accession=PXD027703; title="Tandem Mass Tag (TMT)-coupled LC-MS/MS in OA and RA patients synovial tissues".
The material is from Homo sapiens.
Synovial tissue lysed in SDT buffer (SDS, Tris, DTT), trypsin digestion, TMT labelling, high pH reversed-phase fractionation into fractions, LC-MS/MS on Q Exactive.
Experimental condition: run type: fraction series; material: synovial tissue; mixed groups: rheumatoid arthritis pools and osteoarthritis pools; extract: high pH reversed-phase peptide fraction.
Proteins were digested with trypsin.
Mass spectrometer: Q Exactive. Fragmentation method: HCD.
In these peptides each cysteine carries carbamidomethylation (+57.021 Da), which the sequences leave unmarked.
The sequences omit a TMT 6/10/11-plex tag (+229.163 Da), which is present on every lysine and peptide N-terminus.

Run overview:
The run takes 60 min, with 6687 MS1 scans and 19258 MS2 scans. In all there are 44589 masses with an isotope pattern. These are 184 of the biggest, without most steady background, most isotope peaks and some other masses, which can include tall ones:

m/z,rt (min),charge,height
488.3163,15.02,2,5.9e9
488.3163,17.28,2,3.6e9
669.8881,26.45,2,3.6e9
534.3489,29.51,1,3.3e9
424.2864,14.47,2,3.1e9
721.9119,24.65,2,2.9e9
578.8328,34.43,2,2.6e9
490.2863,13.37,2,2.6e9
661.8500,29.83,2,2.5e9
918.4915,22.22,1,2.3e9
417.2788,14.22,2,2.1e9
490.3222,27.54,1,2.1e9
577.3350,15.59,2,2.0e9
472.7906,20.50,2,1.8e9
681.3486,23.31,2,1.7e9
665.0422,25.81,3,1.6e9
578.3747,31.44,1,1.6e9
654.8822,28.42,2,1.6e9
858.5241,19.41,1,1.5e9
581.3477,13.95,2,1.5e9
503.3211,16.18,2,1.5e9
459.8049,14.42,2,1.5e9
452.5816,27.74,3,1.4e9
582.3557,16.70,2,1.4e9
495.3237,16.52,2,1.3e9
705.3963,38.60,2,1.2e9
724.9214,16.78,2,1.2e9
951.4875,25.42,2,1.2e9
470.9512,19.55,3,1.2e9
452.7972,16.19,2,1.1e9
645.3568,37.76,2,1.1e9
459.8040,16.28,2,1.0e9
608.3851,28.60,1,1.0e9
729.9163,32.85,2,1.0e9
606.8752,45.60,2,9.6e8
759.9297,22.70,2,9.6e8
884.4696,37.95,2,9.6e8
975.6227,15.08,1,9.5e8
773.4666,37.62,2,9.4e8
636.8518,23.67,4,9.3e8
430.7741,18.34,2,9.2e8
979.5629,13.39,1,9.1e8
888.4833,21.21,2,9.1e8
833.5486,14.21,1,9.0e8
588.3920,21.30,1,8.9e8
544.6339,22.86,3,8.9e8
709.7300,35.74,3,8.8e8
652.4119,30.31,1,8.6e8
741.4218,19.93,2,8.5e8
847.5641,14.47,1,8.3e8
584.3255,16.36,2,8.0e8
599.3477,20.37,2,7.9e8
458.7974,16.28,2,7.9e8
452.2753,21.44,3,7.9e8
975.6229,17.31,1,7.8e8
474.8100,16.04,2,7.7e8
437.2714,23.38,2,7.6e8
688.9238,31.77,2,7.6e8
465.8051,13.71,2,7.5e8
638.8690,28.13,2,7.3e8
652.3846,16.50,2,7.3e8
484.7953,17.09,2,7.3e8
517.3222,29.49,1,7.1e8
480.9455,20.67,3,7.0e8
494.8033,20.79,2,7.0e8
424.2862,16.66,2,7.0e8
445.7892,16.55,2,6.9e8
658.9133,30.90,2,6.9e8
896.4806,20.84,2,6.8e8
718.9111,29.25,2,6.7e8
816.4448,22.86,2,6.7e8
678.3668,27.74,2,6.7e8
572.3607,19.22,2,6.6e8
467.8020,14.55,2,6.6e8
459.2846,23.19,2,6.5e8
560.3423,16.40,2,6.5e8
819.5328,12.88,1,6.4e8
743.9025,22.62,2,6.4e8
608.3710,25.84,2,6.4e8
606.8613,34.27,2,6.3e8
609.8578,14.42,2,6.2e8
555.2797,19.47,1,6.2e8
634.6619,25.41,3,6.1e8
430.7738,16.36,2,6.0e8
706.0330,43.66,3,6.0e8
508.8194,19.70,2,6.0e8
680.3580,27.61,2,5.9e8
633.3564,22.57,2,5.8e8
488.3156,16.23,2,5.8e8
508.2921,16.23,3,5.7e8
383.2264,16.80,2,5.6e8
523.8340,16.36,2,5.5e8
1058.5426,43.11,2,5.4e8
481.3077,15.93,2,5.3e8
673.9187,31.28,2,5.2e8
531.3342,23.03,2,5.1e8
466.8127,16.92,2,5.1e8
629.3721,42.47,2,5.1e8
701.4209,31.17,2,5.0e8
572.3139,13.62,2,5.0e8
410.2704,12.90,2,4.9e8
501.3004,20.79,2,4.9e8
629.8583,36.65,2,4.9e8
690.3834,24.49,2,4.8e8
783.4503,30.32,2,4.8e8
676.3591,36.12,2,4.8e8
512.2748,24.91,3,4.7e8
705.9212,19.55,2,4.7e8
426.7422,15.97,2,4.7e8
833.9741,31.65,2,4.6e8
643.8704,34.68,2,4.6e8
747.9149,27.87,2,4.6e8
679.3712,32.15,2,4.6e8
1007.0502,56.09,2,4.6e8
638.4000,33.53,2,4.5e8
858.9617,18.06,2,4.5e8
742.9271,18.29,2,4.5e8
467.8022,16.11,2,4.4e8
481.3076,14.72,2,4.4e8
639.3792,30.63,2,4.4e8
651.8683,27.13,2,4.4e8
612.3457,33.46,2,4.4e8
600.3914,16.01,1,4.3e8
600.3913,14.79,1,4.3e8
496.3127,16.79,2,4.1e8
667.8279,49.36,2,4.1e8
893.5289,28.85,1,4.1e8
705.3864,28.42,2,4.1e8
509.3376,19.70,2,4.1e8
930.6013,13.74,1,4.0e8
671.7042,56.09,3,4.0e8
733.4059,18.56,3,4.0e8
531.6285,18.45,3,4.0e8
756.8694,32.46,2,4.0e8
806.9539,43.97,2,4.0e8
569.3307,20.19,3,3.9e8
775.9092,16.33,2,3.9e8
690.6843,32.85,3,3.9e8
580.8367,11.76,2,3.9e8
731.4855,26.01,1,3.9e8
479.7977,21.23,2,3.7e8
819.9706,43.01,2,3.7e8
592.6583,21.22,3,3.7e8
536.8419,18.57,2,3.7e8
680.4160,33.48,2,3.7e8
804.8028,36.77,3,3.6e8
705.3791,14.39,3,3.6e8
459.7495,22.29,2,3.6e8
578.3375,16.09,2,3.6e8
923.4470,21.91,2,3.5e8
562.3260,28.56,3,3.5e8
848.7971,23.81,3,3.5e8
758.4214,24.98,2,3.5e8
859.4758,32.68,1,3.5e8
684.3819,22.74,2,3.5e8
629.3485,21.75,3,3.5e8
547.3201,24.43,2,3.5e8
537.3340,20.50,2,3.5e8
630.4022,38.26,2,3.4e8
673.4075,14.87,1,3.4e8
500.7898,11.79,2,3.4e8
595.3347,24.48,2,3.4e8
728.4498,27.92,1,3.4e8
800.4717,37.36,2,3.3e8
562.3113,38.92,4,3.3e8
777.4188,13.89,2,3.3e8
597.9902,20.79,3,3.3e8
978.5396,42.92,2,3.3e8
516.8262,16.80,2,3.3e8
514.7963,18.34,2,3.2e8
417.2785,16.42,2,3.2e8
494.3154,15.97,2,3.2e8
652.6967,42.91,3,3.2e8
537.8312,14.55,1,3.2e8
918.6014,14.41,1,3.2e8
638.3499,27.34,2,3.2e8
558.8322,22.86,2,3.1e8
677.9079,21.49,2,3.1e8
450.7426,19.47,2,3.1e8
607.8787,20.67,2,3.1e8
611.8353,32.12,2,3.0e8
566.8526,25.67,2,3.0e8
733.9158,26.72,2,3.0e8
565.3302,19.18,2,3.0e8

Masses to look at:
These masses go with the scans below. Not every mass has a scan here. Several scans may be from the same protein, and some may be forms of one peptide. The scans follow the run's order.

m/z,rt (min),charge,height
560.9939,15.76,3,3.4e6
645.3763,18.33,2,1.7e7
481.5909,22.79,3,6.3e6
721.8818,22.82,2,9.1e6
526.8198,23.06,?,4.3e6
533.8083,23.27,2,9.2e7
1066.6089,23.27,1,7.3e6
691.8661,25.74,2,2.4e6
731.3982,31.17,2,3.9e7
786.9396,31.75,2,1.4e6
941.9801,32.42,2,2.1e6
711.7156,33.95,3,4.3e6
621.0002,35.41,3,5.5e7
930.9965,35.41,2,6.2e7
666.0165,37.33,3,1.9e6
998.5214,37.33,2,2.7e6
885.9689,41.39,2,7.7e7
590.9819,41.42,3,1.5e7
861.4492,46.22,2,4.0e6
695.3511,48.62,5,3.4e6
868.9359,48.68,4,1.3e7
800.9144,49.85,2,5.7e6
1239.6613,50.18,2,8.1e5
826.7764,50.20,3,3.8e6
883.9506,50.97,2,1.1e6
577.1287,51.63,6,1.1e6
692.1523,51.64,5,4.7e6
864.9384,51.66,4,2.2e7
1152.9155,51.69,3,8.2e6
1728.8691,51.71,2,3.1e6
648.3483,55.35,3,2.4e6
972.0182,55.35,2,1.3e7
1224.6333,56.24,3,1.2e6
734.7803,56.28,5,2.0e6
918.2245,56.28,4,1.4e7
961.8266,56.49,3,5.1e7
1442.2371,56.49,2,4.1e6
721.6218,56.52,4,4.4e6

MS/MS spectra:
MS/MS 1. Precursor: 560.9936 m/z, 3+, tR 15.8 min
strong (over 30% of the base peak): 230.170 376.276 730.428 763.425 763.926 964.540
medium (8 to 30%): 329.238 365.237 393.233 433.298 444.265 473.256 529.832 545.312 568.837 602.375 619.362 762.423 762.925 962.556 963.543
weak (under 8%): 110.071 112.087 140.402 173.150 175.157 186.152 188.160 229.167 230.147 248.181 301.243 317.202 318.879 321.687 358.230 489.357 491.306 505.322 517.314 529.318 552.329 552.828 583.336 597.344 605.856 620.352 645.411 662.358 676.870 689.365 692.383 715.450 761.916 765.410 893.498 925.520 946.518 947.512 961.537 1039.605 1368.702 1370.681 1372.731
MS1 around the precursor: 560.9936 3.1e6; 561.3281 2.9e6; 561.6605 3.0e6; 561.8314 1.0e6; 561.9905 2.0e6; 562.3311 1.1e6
Fragment ions: 376.276 is y1 +K, 505.322 is y2 +E, 602.375 is y3 +P, 1039.605 is y7, 568.837 is y8²⁺ +P, 619.362 is y9²⁺ +T, 676.870 is y10²⁺ +D, 329.238 is b1 +V, 444.265 is b2 +D, 545.312 is b3 +T, 925.520 is y6-NH3, 301.243 is a1, 517.314 is a3, 112.087 is imm(R-NH3), 230.170 is intact tag
Match: VDTPPPSRPEK - secure, 99%

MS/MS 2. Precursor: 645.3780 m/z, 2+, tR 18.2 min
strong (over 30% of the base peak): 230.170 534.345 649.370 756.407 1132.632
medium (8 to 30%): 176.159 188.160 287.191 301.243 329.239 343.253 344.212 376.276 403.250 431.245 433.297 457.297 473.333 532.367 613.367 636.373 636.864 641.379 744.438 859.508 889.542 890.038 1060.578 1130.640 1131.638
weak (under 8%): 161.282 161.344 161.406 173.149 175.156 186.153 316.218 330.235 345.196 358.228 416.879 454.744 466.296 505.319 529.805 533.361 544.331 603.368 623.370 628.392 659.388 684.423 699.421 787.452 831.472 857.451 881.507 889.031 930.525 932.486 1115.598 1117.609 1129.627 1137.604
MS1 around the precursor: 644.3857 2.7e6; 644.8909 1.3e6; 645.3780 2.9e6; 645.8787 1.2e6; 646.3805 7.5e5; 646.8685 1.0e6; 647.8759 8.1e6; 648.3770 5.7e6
Fragment ions: 376.276 is y1 +K, 433.297 is y2 +G, 534.345 is y3 +T, 649.370 is y4 +N[Deamidated], 859.508 is y6 +PL, 287.191 is b1 +G, 344.212 is b2 +G, 431.245 is b3 +S, 641.379 is b5 +PL, 756.407 is b6 +N[Deamidated], 857.451 is b7 +T, 744.438 is y5-H2O, 623.370 is b5-H2O, 316.218 is a2, 403.250 is a3, 636.373 is prec-H2O²⁺, 636.864 is prec-NH3²⁺, 230.170 is intact tag
Match: GGSPLN[Deamidated]TGK - secure, 99%

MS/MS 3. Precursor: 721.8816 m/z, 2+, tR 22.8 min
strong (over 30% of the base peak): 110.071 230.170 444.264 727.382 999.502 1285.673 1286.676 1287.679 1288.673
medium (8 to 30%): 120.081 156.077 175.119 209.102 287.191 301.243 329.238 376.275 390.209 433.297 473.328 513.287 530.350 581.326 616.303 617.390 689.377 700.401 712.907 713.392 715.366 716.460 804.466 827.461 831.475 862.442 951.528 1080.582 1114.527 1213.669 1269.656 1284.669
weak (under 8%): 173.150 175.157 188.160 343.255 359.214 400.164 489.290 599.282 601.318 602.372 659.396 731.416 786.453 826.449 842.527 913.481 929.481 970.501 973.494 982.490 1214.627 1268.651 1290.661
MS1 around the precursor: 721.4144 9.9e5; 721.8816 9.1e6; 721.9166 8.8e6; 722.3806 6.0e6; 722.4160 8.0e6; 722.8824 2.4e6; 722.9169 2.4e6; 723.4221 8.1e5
Fragment ions: 175.119 is y1 +R, 390.209 is y4 +AGS, 616.303 is y6 +PE, 715.366 is y7 +V, 862.442 is y8 +F, 999.502 is y9 +H, 1114.527 is y10 +N[Deamidated], 329.238 is b1 +V, 444.264 is b2 +N[Deamidated], 581.326 is b3 +H, 827.461 is b5 +FV, 1268.651 is b10, 599.282 is y6-NH3, 301.243 is a1, 400.164 is N[Deamidated]HF internal, 110.071 is imm(H), 120.081 is imm(F), 230.170 is intact tag, 1269.656 is b10 M+1
Match: VN[Deamidated]HFVPEAGSR - secure, 99%

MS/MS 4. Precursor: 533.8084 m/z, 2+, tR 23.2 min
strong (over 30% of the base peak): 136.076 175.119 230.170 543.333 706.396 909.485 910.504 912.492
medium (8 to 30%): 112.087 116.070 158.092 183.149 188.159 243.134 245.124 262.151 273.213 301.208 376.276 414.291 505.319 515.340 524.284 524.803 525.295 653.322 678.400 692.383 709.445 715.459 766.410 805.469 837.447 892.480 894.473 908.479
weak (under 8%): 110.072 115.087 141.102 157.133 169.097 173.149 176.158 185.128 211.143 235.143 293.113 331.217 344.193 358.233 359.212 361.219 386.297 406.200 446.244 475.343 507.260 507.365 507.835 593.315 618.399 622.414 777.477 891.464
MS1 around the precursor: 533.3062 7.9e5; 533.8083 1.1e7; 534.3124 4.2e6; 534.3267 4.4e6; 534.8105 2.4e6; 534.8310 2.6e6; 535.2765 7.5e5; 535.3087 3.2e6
Fragment ions: 175.119 is y1 +R, 262.151 is y2 +S, 361.219 is y3 +V, 524.284 is y4 +Y, 653.322 is y5 +E, 766.410 is y6 +L, 301.208 is b1 +A, 414.291 is b2 +L, 543.333 is b3 +E, 706.396 is b4 +Y, 805.469 is b5 +V, 158.092 is y1-NH3, 245.124 is y2-NH3, 344.193 is y3-NH3, 507.260 is y4-NH3, 273.213 is a1, 386.297 is a2, 515.340 is a3, 678.400 is a4, 524.803 is prec-H2O²⁺, 525.295 is prec-NH3²⁺, 243.134 is LE internal, 293.113 is EY internal, 406.200 is LEY internal, 112.087 is imm(R-NH3), 136.076 is imm(Y), 230.170 is intact tag
Match: ALEYVSR - secure, 99%

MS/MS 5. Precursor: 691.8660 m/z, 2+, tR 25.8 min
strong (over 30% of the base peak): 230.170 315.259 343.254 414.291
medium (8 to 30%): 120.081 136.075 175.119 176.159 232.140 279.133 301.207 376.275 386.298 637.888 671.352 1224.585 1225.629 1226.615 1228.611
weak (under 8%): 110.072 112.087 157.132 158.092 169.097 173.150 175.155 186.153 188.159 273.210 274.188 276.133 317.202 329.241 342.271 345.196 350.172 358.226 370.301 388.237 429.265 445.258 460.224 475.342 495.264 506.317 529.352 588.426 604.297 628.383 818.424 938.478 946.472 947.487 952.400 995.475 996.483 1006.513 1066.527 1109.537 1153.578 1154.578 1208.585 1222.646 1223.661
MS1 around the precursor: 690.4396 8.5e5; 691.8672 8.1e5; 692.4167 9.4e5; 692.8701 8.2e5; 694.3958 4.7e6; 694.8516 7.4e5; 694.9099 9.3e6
Fragment ions: 175.119 is y1 +R, 274.188 is y2 +V, 938.478 is y7, 995.475 is y8 +G, 1066.527 is y9 +A, 317.202 is b1 +S, 388.237 is b2 +A, 445.258 is b3 +G, 671.352 is b5 +PE, 818.424 is b6 +F, 946.472 is b7 +Q, 1109.537 is b8 +Y, 158.092 is y1-NH3, 112.087 is imm(R-NH3), 120.081 is imm(F), 136.075 is imm(Y), 230.170 is intact tag, 996.483 is y8 M+1
Match: SAGPEFQYVR - probable, 90%

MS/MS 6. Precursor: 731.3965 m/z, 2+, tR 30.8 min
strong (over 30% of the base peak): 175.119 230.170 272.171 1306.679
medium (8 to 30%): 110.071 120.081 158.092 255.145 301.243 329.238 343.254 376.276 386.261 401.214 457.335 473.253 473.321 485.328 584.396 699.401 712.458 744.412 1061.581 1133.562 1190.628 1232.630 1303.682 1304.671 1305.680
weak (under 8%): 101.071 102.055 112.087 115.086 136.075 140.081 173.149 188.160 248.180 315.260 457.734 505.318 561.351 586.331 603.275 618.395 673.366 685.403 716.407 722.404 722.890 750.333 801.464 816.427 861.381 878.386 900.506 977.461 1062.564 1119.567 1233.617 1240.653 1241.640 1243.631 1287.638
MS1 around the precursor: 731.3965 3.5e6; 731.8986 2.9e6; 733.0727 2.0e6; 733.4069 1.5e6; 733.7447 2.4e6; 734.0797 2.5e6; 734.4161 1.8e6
Fragment ions: 175.119 is y1 +R, 272.171 is y2 +P, 401.214 is y3 +E, 603.275 is y5 +SD, 750.333 is y6 +F, 878.386 is y7 +Q, 977.461 is y8 +V, 1133.562 is y10 +GV, 329.238 is b1 +V, 386.261 is b2 +G, 485.328 is b3 +V, 584.396 is b4 +V, 712.458 is b5 +Q, 1061.581 is b8 +FSD, 1190.628 is b9 +E, 158.092 is y1-NH3, 255.145 is y2-NH3, 861.381 is y7-NH3, 301.243 is a1, 457.335 is a3, 722.404 is prec-H2O²⁺, 722.890 is prec-NH3²⁺, 101.071 is imm(Q), 102.055 is imm(E), 112.087 is imm(R-NH3), 120.081 is imm(F), 230.170 is intact tag
Match: VGVVQFSDEPR - secure, 99%

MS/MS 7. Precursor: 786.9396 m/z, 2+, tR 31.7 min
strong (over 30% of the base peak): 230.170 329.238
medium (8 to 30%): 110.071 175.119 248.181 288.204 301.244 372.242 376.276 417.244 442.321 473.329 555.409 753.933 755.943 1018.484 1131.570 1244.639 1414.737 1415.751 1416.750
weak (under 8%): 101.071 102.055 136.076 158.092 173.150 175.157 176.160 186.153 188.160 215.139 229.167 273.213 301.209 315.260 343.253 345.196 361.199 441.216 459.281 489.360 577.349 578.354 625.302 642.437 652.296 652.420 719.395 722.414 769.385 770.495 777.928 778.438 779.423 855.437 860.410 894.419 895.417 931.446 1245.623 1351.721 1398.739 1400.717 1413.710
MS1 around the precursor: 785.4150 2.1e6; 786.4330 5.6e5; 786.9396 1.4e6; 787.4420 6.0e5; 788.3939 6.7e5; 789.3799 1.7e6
Fragment ions: 175.119 is y1 +R, 288.204 is y2 +I, 417.244 is y3 +E, 860.410 is y8, 931.446 is y9 +A, 1018.484 is y10 +S, 1131.570 is y11 +I, 1244.639 is y12 +L, 329.238 is b1 +V, 442.321 is b2 +L, 555.409 is b3 +I, 642.437 is b4 +S, 770.495 is b6 +AG, 158.092 is y1-NH3, 301.244 is a1, 777.928 is prec-H2O²⁺, 778.438 is prec-NH3²⁺, 102.055 is imm(E), 230.170 is intact tag
Match: VLISAGPSSDEIR - secure, 99%

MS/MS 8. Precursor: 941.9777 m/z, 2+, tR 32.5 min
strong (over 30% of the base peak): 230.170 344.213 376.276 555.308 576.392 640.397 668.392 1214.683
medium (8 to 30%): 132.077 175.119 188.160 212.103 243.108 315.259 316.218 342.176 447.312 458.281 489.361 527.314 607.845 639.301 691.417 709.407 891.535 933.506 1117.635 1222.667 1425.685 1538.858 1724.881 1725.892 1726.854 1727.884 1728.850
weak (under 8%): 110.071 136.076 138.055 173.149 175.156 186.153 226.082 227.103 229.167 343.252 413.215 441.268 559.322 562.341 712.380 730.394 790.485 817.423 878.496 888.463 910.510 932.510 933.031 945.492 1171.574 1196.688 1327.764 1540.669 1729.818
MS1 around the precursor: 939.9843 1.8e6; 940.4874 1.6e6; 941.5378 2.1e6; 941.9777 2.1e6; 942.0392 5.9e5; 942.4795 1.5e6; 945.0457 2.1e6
Relative to scan 5, this peptide measures about 500.22 Da heavier. Recurring here: scan 5's y1. Moved by the same mass: that scan's b1 to 817.423 (b6 here), b2 to 888.463 (b7 here), b3 to 945.492 (b8 here), b5 to 1171.574 (b10 here).
Fragment ions: 175.119 is y1 +R, 712.380 is y5, 1425.685 is y13, 343.252 is b1 +I, 458.281 is b2 +D, 730.394 is b5 +GSQ, 817.423 is b6 +S, 888.463 is b7 +A, 945.492 is b8 +G, 1171.574 is b10 +PE, 315.259 is a1, 136.076 is imm(Y), 230.170 is intact tag
Match: IDGSQSAGPEFQYVR - probable, 90%

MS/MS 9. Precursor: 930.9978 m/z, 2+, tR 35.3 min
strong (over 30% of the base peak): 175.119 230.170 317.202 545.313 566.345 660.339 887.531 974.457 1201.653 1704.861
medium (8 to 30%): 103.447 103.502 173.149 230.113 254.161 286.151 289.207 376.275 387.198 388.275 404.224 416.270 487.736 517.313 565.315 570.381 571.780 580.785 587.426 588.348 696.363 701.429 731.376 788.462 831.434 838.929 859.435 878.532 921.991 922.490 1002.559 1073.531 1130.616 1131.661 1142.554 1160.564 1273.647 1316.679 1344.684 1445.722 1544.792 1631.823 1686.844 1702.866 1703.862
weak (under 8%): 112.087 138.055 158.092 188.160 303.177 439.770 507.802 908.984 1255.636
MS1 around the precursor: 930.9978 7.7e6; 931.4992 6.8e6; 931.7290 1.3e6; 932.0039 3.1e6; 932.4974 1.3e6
Fragment ions: 175.119 is y1 +R, 303.177 is y2 +Q, 404.224 is y3 +T, 517.313 is y4 +L, 588.348 is y5 +A, 701.429 is y6 +L, 788.462 is y7 +S, 887.531 is y8 +V, 1002.559 is y9 +D, 1130.616 is y10 +Q, 1201.653 is y11 +A, 1316.679 is y12 +D, 1445.722 is y13 +E, 1544.792 is y14 +V, 317.202 is b1 +S, 416.270 is b2 +V, 545.313 is b3 +E, 660.339 is b4 +D, 731.376 is b5 +A, 859.435 is b6 +Q, 974.457 is b7 +D, 1073.531 is b8 +V, 1160.564 is b9 +S, 1273.647 is b10 +L, 1344.684 is b11 +A, 158.092 is y1-NH3, 286.151 is y2-NH3, 387.198 is y3-NH3, 1142.554 is b9-H2O, 1255.636 is b10-H2O, 289.207 is a1, 388.275 is a2, 921.991 is prec-H2O²⁺, 922.490 is prec-NH3²⁺, 230.113 is TQ internal, 112.087 is imm(R-NH3), 230.170 is intact tag
Match: SVEDAQDVSLALTQR - secure, 99%

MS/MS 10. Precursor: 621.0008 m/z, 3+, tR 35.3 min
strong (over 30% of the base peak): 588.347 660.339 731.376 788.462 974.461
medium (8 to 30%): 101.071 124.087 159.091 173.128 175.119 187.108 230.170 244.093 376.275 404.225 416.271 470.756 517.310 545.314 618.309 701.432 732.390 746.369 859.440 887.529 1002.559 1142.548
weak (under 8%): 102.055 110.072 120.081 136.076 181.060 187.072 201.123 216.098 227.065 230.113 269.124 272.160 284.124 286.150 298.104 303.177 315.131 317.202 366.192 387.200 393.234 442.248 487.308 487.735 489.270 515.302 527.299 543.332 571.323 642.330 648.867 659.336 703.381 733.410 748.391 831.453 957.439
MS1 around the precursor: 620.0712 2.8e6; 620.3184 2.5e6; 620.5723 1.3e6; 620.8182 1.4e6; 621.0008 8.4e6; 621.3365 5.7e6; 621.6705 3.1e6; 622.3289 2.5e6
The same neutral mass as scan 9, in a different charge state and at about the same time. The peaks in common include scan 9's y2, y3, y4, y5, y6, y7, y8 and y9.
Fragment ions: 175.119 is y1 +R, 303.177 is y2 +Q, 404.225 is y3 +T, 517.310 is y4 +L, 588.347 is y5 +A, 701.432 is y6 +L, 788.462 is y7 +S, 887.529 is y8 +V, 1002.559 is y9 +D, 317.202 is b1 +S, 416.271 is b2 +V, 545.314 is b3 +E, 660.339 is b4 +D, 731.376 is b5 +A, 859.440 is b6 +Q, 974.461 is b7 +D, 286.150 is y2-NH3, 387.200 is y3-NH3, 571.323 is y5-NH3, 527.299 is b3-H2O, 642.330 is b4-H2O, 957.439 is b7-NH3, 1142.548 is b9-H2O, 703.381 is a5, 173.128 is SL-CO internal, 187.072 is DA internal, 187.108 is VS internal, 201.123 is SL internal, 216.098 is QD-CO internal, 230.113 is TQ internal, 244.093 is QD internal, 272.160 is SLA internal, 315.131 is DAQ internal, 101.071 is imm(Q), 102.055 is imm(E), 230.170 is intact tag
Match: SVEDAQDVSLALTQR - secure, 99%

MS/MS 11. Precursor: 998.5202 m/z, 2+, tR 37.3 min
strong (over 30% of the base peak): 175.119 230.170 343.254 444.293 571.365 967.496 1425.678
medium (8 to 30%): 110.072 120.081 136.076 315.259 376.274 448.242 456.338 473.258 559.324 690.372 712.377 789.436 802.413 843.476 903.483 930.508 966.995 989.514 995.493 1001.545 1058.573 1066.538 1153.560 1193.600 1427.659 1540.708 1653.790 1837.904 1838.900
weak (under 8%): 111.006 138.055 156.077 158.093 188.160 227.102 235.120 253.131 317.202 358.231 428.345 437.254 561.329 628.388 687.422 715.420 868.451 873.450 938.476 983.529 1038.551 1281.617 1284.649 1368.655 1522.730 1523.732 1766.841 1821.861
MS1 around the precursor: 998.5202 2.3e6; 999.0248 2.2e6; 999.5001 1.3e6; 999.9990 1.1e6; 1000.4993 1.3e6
Relative to scan 8, this peptide measures about 113.09 Da heavier. Recurring here: that scan's b1, y1, y5 and y13. Moved by the same mass: that scan's b2 to 571.365 (b3 here), b5 to 843.476 (b6 here), b6 to 930.508 (b7 here), b7 to 1001.545 (b8 here), b8 to 1058.573 (b9 here).
Fragment ions: 175.119 is y1 +R, 437.254 is y3 +YV, 712.377 is y5 +FQ, 938.476 is y7 +PE, 995.493 is y8 +G, 1066.538 is y9 +A, 1153.560 is y10 +S, 1281.617 is y11 +Q, 1368.655 is y12 +S, 1425.678 is y13 +G, 1540.708 is y14 +D, 1653.790 is y15 +I, 343.254 is b1 +L, 456.338 is b2 +I, 571.365 is b3 +D, 628.388 is b4 +G, 715.420 is b5 +S, 843.476 is b6 +Q, 930.508 is b7 +S, 1001.545 is b8 +A, 1058.573 is b9 +G, 1284.649 is b11 +PE, 158.093 is y1-NH3, 983.529 is b8-H2O, 315.259 is a1, 428.345 is a2, 687.422 is a5, 989.514 is prec-H2O²⁺, 227.102 is PE internal, 120.081 is imm(F), 136.076 is imm(Y), 230.170 is intact tag
Match: LIDGSQSAGPEFQYVR - secure, 99%

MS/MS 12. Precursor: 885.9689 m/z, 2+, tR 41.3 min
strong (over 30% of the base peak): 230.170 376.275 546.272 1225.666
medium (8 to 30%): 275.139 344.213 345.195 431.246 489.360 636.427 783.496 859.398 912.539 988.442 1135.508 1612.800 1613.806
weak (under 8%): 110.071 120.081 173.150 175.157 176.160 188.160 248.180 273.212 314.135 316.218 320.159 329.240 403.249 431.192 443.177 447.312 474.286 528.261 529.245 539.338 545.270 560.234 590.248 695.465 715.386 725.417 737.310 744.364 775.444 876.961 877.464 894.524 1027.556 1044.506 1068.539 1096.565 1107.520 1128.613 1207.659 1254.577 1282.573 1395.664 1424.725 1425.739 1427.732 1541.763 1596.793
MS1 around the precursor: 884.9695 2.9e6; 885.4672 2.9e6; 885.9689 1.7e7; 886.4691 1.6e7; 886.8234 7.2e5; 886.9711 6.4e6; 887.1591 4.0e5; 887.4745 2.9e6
Fragment ions: 376.275 is y1 +K, 489.360 is y2 +L, 636.427 is y3 +F, 783.496 is y4 +F, 912.539 is y5 +E, 1027.556 is y6 +D, 1128.613 is y7 +T, 1225.666 is y8 +P, 1427.732 is y10 +SD, 344.213 is b1 +N, 431.246 is b2 +S, 546.272 is b3 +D, 859.398 is b6 +PTD, 988.442 is b7 +E, 1135.508 is b8 +F, 1282.573 is b9 +F, 1395.664 is b10 +L, 894.524 is y5-H2O, 1207.659 is y8-H2O, 528.261 is b3-H2O, 529.245 is b3-NH3, 316.218 is a1, 403.249 is a2, 1107.520 is a8, 1254.577 is a9, 876.961 is prec-H2O²⁺, 314.135 is DPT internal, 443.177 is PTDE internal, 590.248 is PTDEF internal, 737.310 is PTDEFF internal, 120.081 is imm(F), 230.170 is intact tag, 877.464 is prec-H2O²⁺ M+1
Match: NSDPTDEFFLK - secure, 99%

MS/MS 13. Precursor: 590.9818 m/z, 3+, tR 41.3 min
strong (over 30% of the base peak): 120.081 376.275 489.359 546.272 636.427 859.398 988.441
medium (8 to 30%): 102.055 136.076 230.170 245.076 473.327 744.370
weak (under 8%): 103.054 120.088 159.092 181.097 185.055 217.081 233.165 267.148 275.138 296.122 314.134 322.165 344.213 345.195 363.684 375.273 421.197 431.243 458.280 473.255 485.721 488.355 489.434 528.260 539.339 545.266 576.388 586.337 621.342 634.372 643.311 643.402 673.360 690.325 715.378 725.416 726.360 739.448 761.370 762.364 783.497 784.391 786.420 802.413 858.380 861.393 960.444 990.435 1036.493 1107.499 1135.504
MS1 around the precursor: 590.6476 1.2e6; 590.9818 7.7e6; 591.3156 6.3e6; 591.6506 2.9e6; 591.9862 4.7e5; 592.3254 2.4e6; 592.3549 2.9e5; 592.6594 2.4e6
The same neutral mass as scan 12, in a different charge state and at about the same time. The peaks in common include scan 12's b3, b6, b7, b8, y1, y2, y3 and y4.
Fragment ions: 376.275 is y1 +K, 489.359 is y2 +L, 636.427 is y3 +F, 783.497 is y4 +F, 344.213 is b1 +N, 431.243 is b2 +S, 546.272 is b3 +D, 744.370 is b5 +PT, 859.398 is b6 +D, 988.441 is b7 +E, 1135.504 is b8 +F, 528.260 is b3-H2O, 726.360 is b5-H2O, 960.444 is a7, 217.081 is TD internal, 245.076 is DE internal, 296.122 is DPT-H2O internal, 314.134 is DPT internal, 102.055 is imm(E), 120.081 is imm(F), 230.170 is intact tag
Match: NSDPTDEFFLK - secure, 99%

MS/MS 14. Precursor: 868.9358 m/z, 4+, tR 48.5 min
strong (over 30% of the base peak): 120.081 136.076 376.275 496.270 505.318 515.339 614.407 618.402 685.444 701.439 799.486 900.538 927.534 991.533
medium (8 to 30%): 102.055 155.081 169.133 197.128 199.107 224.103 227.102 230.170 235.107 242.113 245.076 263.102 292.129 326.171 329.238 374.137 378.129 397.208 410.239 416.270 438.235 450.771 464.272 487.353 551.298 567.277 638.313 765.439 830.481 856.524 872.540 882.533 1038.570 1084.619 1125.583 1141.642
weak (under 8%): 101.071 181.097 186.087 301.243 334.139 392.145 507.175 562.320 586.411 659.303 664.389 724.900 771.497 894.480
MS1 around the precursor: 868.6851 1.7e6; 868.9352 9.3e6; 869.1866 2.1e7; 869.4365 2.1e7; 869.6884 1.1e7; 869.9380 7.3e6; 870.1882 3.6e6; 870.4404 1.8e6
Fragment ions: 376.275 is y1 +K, 505.318 is y2 +E, 618.402 is y3 +L, 765.439 is y4 +M[Oxidation], 894.480 is y5 +E, 991.533 is y6 +P, 496.270 is y6²⁺, 329.238 is b1 +V, 416.270 is b2 +S, 515.339 is b3 +V, 614.407 is b4 +V, 685.444 is b5 +A, 799.486 is b6 +N, 900.538 is b7 +T, 1084.619 is b9 +PS, 1141.642 is b10 +G, 701.439 is y4-CH4SO, 830.481 is y5-CH4SO, 927.534 is y6-CH4SO, 464.272 is y6-CH4SO²⁺, 551.298 is y7-H2O²⁺, 301.243 is a1, 586.411 is a4, 771.497 is a6, 872.540 is a7, 155.081 is GP internal, 169.133 is PV-CO internal, 181.097 is TP-H2O internal, 186.087 is AN internal, 197.128 is PV internal, 199.107 is TP internal, 224.103 is PSG-H2O internal, 227.102 is PE internal, 235.107 is FD-CO internal, 242.113 is PSG internal, 245.076 is DE internal, 263.102 is FD internal, 292.129 is YQ internal, 326.171 is PVE internal, 334.139 is AFD internal, 374.137 is PEM[Oxidation] internal, 378.129 is DFD internal, 392.145 is FDE internal, 397.208 is PVEA internal, 438.235 is PSGPV internal, 507.175 is DFDE internal, 567.277 is PSGPVE internal, 659.303 is PVEAFD internal, 101.071 is imm(Q), 102.055 is imm(E), 120.081 is imm(F), 136.076 is imm(Y), 230.170 is intact tag
Match: VSVVANTPSGPVEAFDFDEYQPEM[Oxidation]LEK - secure, 99%

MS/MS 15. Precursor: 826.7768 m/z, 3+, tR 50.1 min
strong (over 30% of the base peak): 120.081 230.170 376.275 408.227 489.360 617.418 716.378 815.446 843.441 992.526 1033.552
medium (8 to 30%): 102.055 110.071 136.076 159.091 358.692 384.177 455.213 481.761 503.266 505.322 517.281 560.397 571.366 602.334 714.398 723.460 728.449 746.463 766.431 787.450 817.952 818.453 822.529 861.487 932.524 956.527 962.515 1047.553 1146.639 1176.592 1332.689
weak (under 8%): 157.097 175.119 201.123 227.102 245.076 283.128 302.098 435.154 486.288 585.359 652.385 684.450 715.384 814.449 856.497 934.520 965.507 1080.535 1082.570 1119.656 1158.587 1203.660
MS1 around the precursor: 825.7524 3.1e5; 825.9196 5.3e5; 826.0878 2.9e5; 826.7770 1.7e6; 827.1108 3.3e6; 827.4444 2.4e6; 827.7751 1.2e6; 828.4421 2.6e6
Fragment ions: 376.275 is y1 +K, 489.360 is y2 +L, 560.397 is y3 +A, 617.418 is y4 +G, 746.463 is y5 +E, 861.487 is y6 +D, 932.524 is y7 +A, 1047.553 is y8 +D, 1176.592 is y9 +E, 1332.689 is y11 +GV, 503.266 is b3 +SAD, 602.334 is b4 +V, 716.378 is b5 +N, 815.446 is b6 +V, 962.515 is b7 +F, 1033.552 is b8 +A, 1146.639 is b9 +I, 1203.660 is b10 +G, 728.449 is y5-H2O, 1158.587 is y9-H2O, 787.450 is a6, 934.520 is a7, 157.097 is GV internal, 245.076 is ED internal, 302.098 is DAD internal, 102.055 is imm(E), 120.081 is imm(F), 230.170 is intact tag
Match: SADVNVFAIGVEDADEGALK - secure, 99%

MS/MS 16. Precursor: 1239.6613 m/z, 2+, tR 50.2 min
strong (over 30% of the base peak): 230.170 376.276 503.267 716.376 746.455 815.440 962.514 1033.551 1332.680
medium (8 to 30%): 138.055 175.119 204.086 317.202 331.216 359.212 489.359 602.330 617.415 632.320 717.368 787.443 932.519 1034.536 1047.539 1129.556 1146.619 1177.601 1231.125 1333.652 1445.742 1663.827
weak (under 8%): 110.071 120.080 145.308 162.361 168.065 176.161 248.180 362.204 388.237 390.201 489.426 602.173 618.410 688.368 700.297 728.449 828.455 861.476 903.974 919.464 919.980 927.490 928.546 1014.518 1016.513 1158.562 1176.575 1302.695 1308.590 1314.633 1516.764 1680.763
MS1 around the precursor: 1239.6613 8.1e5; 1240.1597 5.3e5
Same neutral mass as scan 15, in a different charge state and at about the same time. Shared peaks include that scan's y2, y4, y5, y6, y7, y8, y9 and y11.
Fragment ions: 376.276 is y1 +K, 489.359 is y2 +L, 617.415 is y4 +GA, 746.455 is y5 +E, 861.476 is y6 +D, 932.519 is y7 +A, 1047.539 is y8 +D, 1176.575 is y9 +E, 1332.680 is y11 +GV, 1445.742 is y12 +I, 317.202 is b1 +S, 388.237 is b2 +A, 503.267 is b3 +D, 602.330 is b4 +V, 716.376 is b5 +N, 815.440 is b6 +V, 962.514 is b7 +F, 1033.551 is b8 +A, 1146.619 is b9 +I, 1302.695 is b11 +GV, 728.449 is y5-H2O, 1158.562 is y9-H2O, 1016.513 is b8-NH3, 787.443 is a6, 1231.125 is prec-NH3²⁺, 120.080 is imm(F), 230.170 is intact tag
Match: SADVNVFAIGVEDADEGALK - secure, 99%

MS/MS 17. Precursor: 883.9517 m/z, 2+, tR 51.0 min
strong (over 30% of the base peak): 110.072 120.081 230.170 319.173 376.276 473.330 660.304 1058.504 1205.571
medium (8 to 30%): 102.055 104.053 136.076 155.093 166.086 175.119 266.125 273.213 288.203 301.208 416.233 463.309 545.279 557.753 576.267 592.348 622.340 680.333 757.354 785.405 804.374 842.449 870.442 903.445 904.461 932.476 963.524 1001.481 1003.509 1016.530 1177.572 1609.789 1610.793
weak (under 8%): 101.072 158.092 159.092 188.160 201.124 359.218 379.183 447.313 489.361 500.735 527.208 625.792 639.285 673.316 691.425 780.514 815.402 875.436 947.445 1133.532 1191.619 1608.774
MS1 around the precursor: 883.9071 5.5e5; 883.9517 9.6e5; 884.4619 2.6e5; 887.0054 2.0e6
Fragment ions: 175.119 is y1 +R, 319.173 is y3 +GS, 963.524 is y9, 301.208 is b1 +A, 576.267 is b3 +CN[Deamidated], 804.374 is b5 +LD, 903.445 is b6 +V, 1016.530 is b7 +I, 158.092 is y1-NH3, 273.213 is a1, 875.436 is prec-NH3²⁺, 120.081 is imm(F), 230.170 is intact tag
Match: ACN[Deamidated]LDVILGFDGSR - secure, 98%

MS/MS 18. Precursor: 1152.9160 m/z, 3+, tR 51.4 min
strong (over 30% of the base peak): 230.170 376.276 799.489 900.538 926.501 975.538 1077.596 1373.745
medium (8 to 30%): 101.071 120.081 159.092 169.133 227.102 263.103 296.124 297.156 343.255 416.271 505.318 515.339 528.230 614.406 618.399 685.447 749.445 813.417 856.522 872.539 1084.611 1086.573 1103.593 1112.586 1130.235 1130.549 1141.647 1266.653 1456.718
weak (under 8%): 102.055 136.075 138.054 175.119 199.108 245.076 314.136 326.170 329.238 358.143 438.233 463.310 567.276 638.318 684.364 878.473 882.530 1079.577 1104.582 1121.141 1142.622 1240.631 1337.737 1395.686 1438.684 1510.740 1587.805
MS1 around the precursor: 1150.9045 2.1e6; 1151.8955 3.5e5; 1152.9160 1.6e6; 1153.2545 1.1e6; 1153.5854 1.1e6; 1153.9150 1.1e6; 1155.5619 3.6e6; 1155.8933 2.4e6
Relative to scan 14, this peptide measures about 15.99 Da lighter. Recurring here: that scan's b5, b6, b7, b9, b10, y1, y2 and y3. Shifted by that mass: scan 14's y4 to 749.445, y5 to 878.473, y6 to 975.538.
Fragment ions: 376.276 is y1 +K, 505.318 is y2 +E, 618.399 is y3 +L, 749.445 is y4 +M, 878.473 is y5 +E, 975.538 is y6 +P, 1103.593 is y7 +Q, 1266.653 is y8 +Y, 1395.686 is y9 +E, 1510.740 is y10 +D, 329.238 is b1 +V, 416.271 is b2 +S, 515.339 is b3 +V, 614.406 is b4 +V, 685.447 is b5 +A, 799.489 is b6 +N, 900.538 is b7 +T, 1084.611 is b9 +PS, 1141.647 is b10 +G, 1337.737 is b12 +PV, 1086.573 is y7-NH3, 882.530 is b7-H2O, 872.539 is a7, 199.108 is TP internal, 227.102 is PE internal, 245.076 is DE internal, 263.103 is FD internal, 326.170 is PVE internal, 358.143 is PEM internal, 438.233 is PSGPV internal, 567.276 is PSGPVE internal, 101.071 is imm(Q), 102.055 is imm(E), 120.081 is imm(F), 136.075 is imm(Y), 230.170 is intact tag
Match: VSVVANTPSGPVEAFDFDEYQPEMLEK - secure, 99%

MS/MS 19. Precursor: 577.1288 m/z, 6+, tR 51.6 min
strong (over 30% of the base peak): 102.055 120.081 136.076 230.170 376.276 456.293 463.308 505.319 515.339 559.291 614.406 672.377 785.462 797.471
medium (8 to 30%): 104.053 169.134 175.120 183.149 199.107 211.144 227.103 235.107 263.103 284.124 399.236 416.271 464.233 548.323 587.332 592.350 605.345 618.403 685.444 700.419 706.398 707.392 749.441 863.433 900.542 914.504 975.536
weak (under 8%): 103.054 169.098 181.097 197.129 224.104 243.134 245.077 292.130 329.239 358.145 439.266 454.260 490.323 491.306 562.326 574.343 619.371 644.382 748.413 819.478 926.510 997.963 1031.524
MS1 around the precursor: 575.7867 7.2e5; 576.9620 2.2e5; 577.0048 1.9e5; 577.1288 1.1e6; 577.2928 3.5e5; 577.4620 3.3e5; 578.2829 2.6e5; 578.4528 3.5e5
Fragment ions: 376.276 is y1 +K, 505.319 is y2 +E, 618.403 is y3 +L, 749.441 is y4 +M, 975.536 is y6 +PE, 329.239 is b1 +V, 416.271 is b2 +S, 515.339 is b3 +V, 614.406 is b4 +V, 685.444 is b5 +A, 900.542 is b7 +NT, 358.145 is PEM internal, 102.055 is imm(E), 104.053 is imm(M), 120.081 is imm(F), 136.076 is imm(Y), 230.170 is intact tag
Match: VSVVANTPSGPVEAFDFDEYQPEMLEK with an M+1 precursor - probable, 90%

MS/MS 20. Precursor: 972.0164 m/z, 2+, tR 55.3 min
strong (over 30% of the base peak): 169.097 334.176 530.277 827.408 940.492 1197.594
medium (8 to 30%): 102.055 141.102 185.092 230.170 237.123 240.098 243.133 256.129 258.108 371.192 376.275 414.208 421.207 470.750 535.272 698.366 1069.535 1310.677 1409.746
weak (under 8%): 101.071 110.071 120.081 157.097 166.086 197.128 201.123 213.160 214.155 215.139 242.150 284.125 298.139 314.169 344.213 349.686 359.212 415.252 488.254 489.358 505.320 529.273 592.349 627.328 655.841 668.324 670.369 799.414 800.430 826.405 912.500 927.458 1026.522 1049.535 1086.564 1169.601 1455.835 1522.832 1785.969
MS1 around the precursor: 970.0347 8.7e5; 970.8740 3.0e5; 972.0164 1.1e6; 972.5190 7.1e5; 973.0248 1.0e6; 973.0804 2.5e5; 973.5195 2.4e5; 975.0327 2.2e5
Fragment ions: 166.086 is y1 +F, 237.123 is y2 +A, 334.176 is y3 +P, 421.207 is y4 +S, 344.213 is b1 +N, 415.252 is b2 +A, 530.277 is b3 +D, 627.328 is b4 +P, 698.366 is b5 +A, 827.408 is b6 +E, 940.492 is b7 +L, 1069.535 is b8 +E, 1197.594 is b9 +Q, 1310.677 is b10 +I, 1409.746 is b11 +V, 1522.832 is b12 +L, 670.369 is a5, 799.414 is a6, 912.500 is a7, 1169.601 is a9, 141.102 is PA-CO internal, 157.097 is SP-CO internal, 169.097 is PA internal, 185.092 is SP internal, 201.123 is LS internal, 213.160 is IV internal, 214.155 is QI-CO internal, 215.139 is EL-CO internal, 240.098 is EQ-H2O internal, 242.150 is QI internal, 243.133 is EL internal, 256.129 is SPA internal, 258.108 is EQ internal, 284.125 is ADP internal, 298.139 is PAE internal, 314.169 is AEL internal, 371.192 is LEQ internal, 668.324 is PAELEQ internal, 101.071 is imm(Q), 102.055 is imm(E), 120.081 is imm(F), 230.170 is intact tag
Match: NADPAELEQIVLSPAF - secure, 99%

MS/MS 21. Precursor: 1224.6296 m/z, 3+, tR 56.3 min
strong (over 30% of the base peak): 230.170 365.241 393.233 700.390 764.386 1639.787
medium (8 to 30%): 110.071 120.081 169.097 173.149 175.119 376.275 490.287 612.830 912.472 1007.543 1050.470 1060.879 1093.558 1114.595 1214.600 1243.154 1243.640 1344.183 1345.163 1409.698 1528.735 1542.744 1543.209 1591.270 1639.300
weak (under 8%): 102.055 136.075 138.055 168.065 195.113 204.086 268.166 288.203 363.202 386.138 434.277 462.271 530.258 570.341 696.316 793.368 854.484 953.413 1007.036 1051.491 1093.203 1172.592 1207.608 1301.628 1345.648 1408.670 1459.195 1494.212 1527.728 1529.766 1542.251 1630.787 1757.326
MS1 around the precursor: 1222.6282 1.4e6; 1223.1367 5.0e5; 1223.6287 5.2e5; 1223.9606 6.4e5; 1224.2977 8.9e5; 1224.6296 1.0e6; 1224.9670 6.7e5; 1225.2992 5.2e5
Fragment ions: 175.119 is y1 +R, 288.203 is y2 +I, 700.390 is y6, 912.472 is y8 +PD, 612.830 is y11²⁺ +GVR, 764.386 is y14²⁺ +SSE, 1114.595 is y20²⁺, 1207.608 is y22²⁺ +AD, 1243.154 is y23²⁺ +A, 1344.183 is y25²⁺ +SD, 1408.670 is y26²⁺ +E, 1542.251 is y29²⁺ +PAV, 1639.300 is y31²⁺ +PP, 393.233 is b1 +Y, 490.287 is b2 +P, 854.484 is b6, 1630.787 is y31-NH3²⁺, 365.241 is a1, 169.097 is PA internal, 195.113 is PP internal, 268.166 is PAV internal, 363.202 is PPPA internal, 462.271 is PPPAV internal, 102.055 is imm(E), 110.071 is imm(H), 120.081 is imm(F), 136.075 is imm(Y), 230.170 is intact tag, 1542.744 is y29²⁺ M+1
Match: YPPPAVESDAADIVFLIDSSEGVRPDGFAHIR with an M+2 precursor - probable, 90%

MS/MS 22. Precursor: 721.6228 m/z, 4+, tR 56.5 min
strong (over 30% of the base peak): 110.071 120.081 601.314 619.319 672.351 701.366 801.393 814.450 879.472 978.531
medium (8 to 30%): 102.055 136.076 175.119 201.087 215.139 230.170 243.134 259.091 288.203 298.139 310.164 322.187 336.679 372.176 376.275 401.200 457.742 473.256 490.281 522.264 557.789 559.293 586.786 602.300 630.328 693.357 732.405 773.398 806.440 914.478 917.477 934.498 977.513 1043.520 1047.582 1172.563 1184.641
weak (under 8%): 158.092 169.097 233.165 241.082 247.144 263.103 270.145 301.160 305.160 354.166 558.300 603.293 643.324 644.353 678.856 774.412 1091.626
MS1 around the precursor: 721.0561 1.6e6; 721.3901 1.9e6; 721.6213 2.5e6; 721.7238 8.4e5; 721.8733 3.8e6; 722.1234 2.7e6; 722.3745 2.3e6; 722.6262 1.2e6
Fragment ions: 175.119 is y1 +R, 322.187 is y2 +F, 522.264 is y4 +AE, 619.319 is y5 +P, 310.164 is y5²⁺, 732.405 is y6 +I, 879.472 is y7 +F, 978.531 is y8 +V, 1091.626 is y9 +L, 473.256 is b3 +GAD, 601.314 is b4 +Q, 672.351 is b5 +A, 801.393 is b6 +E, 914.478 is b7 +L, 1043.520 is b8 +E, 1172.563 is b9 +E, 158.092 is y1-NH3, 305.160 is y2-NH3, 301.160 is y5-H2O²⁺, 644.353 is a5, 773.398 is a6, 169.097 is PA internal, 201.087 is AE internal, 215.139 is EL-CO internal, 241.082 is EE-H2O internal, 243.134 is EL internal, 247.144 is VF internal, 259.091 is EE internal, 263.103 is FD internal, 298.139 is PAE internal, 354.166 is ELE-H2O internal, 372.176 is ELE internal, 102.055 is imm(E), 120.081 is imm(F), 230.170 is intact tag
Match: GADQAELEEIAFDSSLVFIPAEFR - secure, 99%

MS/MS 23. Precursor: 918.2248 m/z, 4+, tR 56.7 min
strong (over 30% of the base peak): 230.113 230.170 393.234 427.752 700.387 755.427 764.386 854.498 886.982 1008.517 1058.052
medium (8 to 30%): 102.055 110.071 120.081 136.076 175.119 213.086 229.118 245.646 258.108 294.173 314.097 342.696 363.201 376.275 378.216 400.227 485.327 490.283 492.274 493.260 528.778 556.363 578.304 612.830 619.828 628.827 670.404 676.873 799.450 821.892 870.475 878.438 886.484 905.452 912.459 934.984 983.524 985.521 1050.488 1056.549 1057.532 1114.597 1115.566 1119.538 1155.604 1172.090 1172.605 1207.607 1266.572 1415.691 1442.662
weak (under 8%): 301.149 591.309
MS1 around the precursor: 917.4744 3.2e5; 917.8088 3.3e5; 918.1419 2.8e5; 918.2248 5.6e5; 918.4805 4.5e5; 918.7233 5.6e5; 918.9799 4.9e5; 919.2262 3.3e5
Fragment ions: 175.119 is y1 +R, 700.387 is y6, 912.459 is y8 +PD, 612.830 is y11²⁺ +GVR, 764.386 is y14²⁺ +SSE, 821.892 is y15²⁺ +D, 878.438 is y16²⁺ +I, 934.984 is y17²⁺ +L, 1008.517 is y18²⁺ +F, 1058.052 is y19²⁺ +V, 1114.597 is y20²⁺ +I, 1172.090 is y21²⁺ +D, 1207.607 is y22²⁺ +A, 393.234 is b1 +Y, 490.283 is b2 +P, 755.427 is b5 +PPA, 854.498 is b6 +V, 983.524 is b7 +E, 213.086 is PD internal, 229.118 is VE internal, 258.108 is DAA internal, 363.201 is PPPA internal, 591.309 is PPPAVE internal, 102.055 is imm(E), 110.071 is imm(H), 120.081 is imm(F), 136.076 is imm(Y), 230.170 is intact tag
Match: YPPPAVESDAADIVFLIDSSEGVRPDGFAHIR - secure, 99%

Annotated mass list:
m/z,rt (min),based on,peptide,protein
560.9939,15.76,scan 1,VDTPPPSRPEK,COL6A3
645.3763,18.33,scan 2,GGSPLN[Deamidated]TGK,COL6A3
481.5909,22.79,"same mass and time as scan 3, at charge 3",VN[Deamidated]HFVPEAGSR,COL6A3
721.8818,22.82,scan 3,VN[Deamidated]HFVPEAGSR,COL6A3
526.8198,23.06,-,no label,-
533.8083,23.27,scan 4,ALEYVSR,COL6A3
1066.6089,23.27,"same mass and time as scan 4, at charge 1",ALEYVSR,COL6A3
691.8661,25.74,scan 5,SAGPEFQYVR,COL6A3
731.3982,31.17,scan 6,VGVVQFSDEPR,COL6A3
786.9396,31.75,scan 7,VLISAGPSSDEIR,COL6A3
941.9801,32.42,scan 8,IDGSQSAGPEFQYVR,COL6A3
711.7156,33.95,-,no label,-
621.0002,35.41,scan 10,SVEDAQDVSLALTQR,COL6A3
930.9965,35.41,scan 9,SVEDAQDVSLALTQR,COL6A3
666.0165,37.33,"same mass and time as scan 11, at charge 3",LIDGSQSAGPEFQYVR,COL6A3
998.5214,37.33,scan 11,LIDGSQSAGPEFQYVR,COL6A3
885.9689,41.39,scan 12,NSDPTDEFFLK,COL6A3
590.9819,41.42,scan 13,NSDPTDEFFLK,COL6A3
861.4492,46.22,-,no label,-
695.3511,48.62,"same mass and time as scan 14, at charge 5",VSVVANTPSGPVEAFDFDEYQPEM[Oxidation]LEK,COL6A3
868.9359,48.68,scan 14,VSVVANTPSGPVEAFDFDEYQPEM[Oxidation]LEK,COL6A3
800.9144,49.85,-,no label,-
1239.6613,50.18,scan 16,SADVNVFAIGVEDADEGALK,COL6A3
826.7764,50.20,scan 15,SADVNVFAIGVEDADEGALK,COL6A3
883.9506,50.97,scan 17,ACN[Deamidated]LDVILGFDGSR,COL6A3
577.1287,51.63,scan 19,VSVVANTPSGPVEAFDFDEYQPEMLEK with an M+1 precursor,COL6A3
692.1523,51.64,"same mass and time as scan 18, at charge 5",VSVVANTPSGPVEAFDFDEYQPEMLEK,COL6A3
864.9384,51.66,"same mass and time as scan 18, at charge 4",VSVVANTPSGPVEAFDFDEYQPEMLEK,COL6A3
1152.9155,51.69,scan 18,VSVVANTPSGPVEAFDFDEYQPEMLEK,COL6A3
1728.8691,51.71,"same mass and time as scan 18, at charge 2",VSVVANTPSGPVEAFDFDEYQPEMLEK,COL6A3
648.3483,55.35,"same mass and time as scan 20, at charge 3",NADPAELEQIVLSPAF,COL6A3
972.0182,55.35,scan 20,NADPAELEQIVLSPAF,COL6A3
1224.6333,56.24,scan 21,YPPPAVESDAADIVFLIDSSEGVRPDGFAHIR with an M+2 precursor,COL6A3
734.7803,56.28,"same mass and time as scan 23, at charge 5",YPPPAVESDAADIVFLIDSSEGVRPDGFAHIR,COL6A3
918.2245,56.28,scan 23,YPPPAVESDAADIVFLIDSSEGVRPDGFAHIR,COL6A3
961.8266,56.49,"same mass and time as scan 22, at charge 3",GADQAELEEIAFDSSLVFIPAEFR,COL6A3
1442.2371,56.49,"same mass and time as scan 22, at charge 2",GADQAELEEIAFDSSLVFIPAEFR,COL6A3
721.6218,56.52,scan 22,GADQAELEEIAFDSSLVFIPAEFR,COL6A3

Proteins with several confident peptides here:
- Scans 1, 2, 3, 4, 5, 6, 7, 8, 9, 10, 11, 12, 13, 14, 15, 16, 17, 18, 19, 20, 21, 22 and 23: 17 peptides of Collagen alpha-3(VI) chain (COL6A3, P12111). These scans cover residues 167-186, 281-291, 351-363, 586-609, 977-992, 1237-1252, 1315-1321, 1425-1456, 1510-1518, 1625-1635, 1684-1694, 1728-1738, 1755-1769, 1834-1847 and 1887-1913 of its 3177 residues.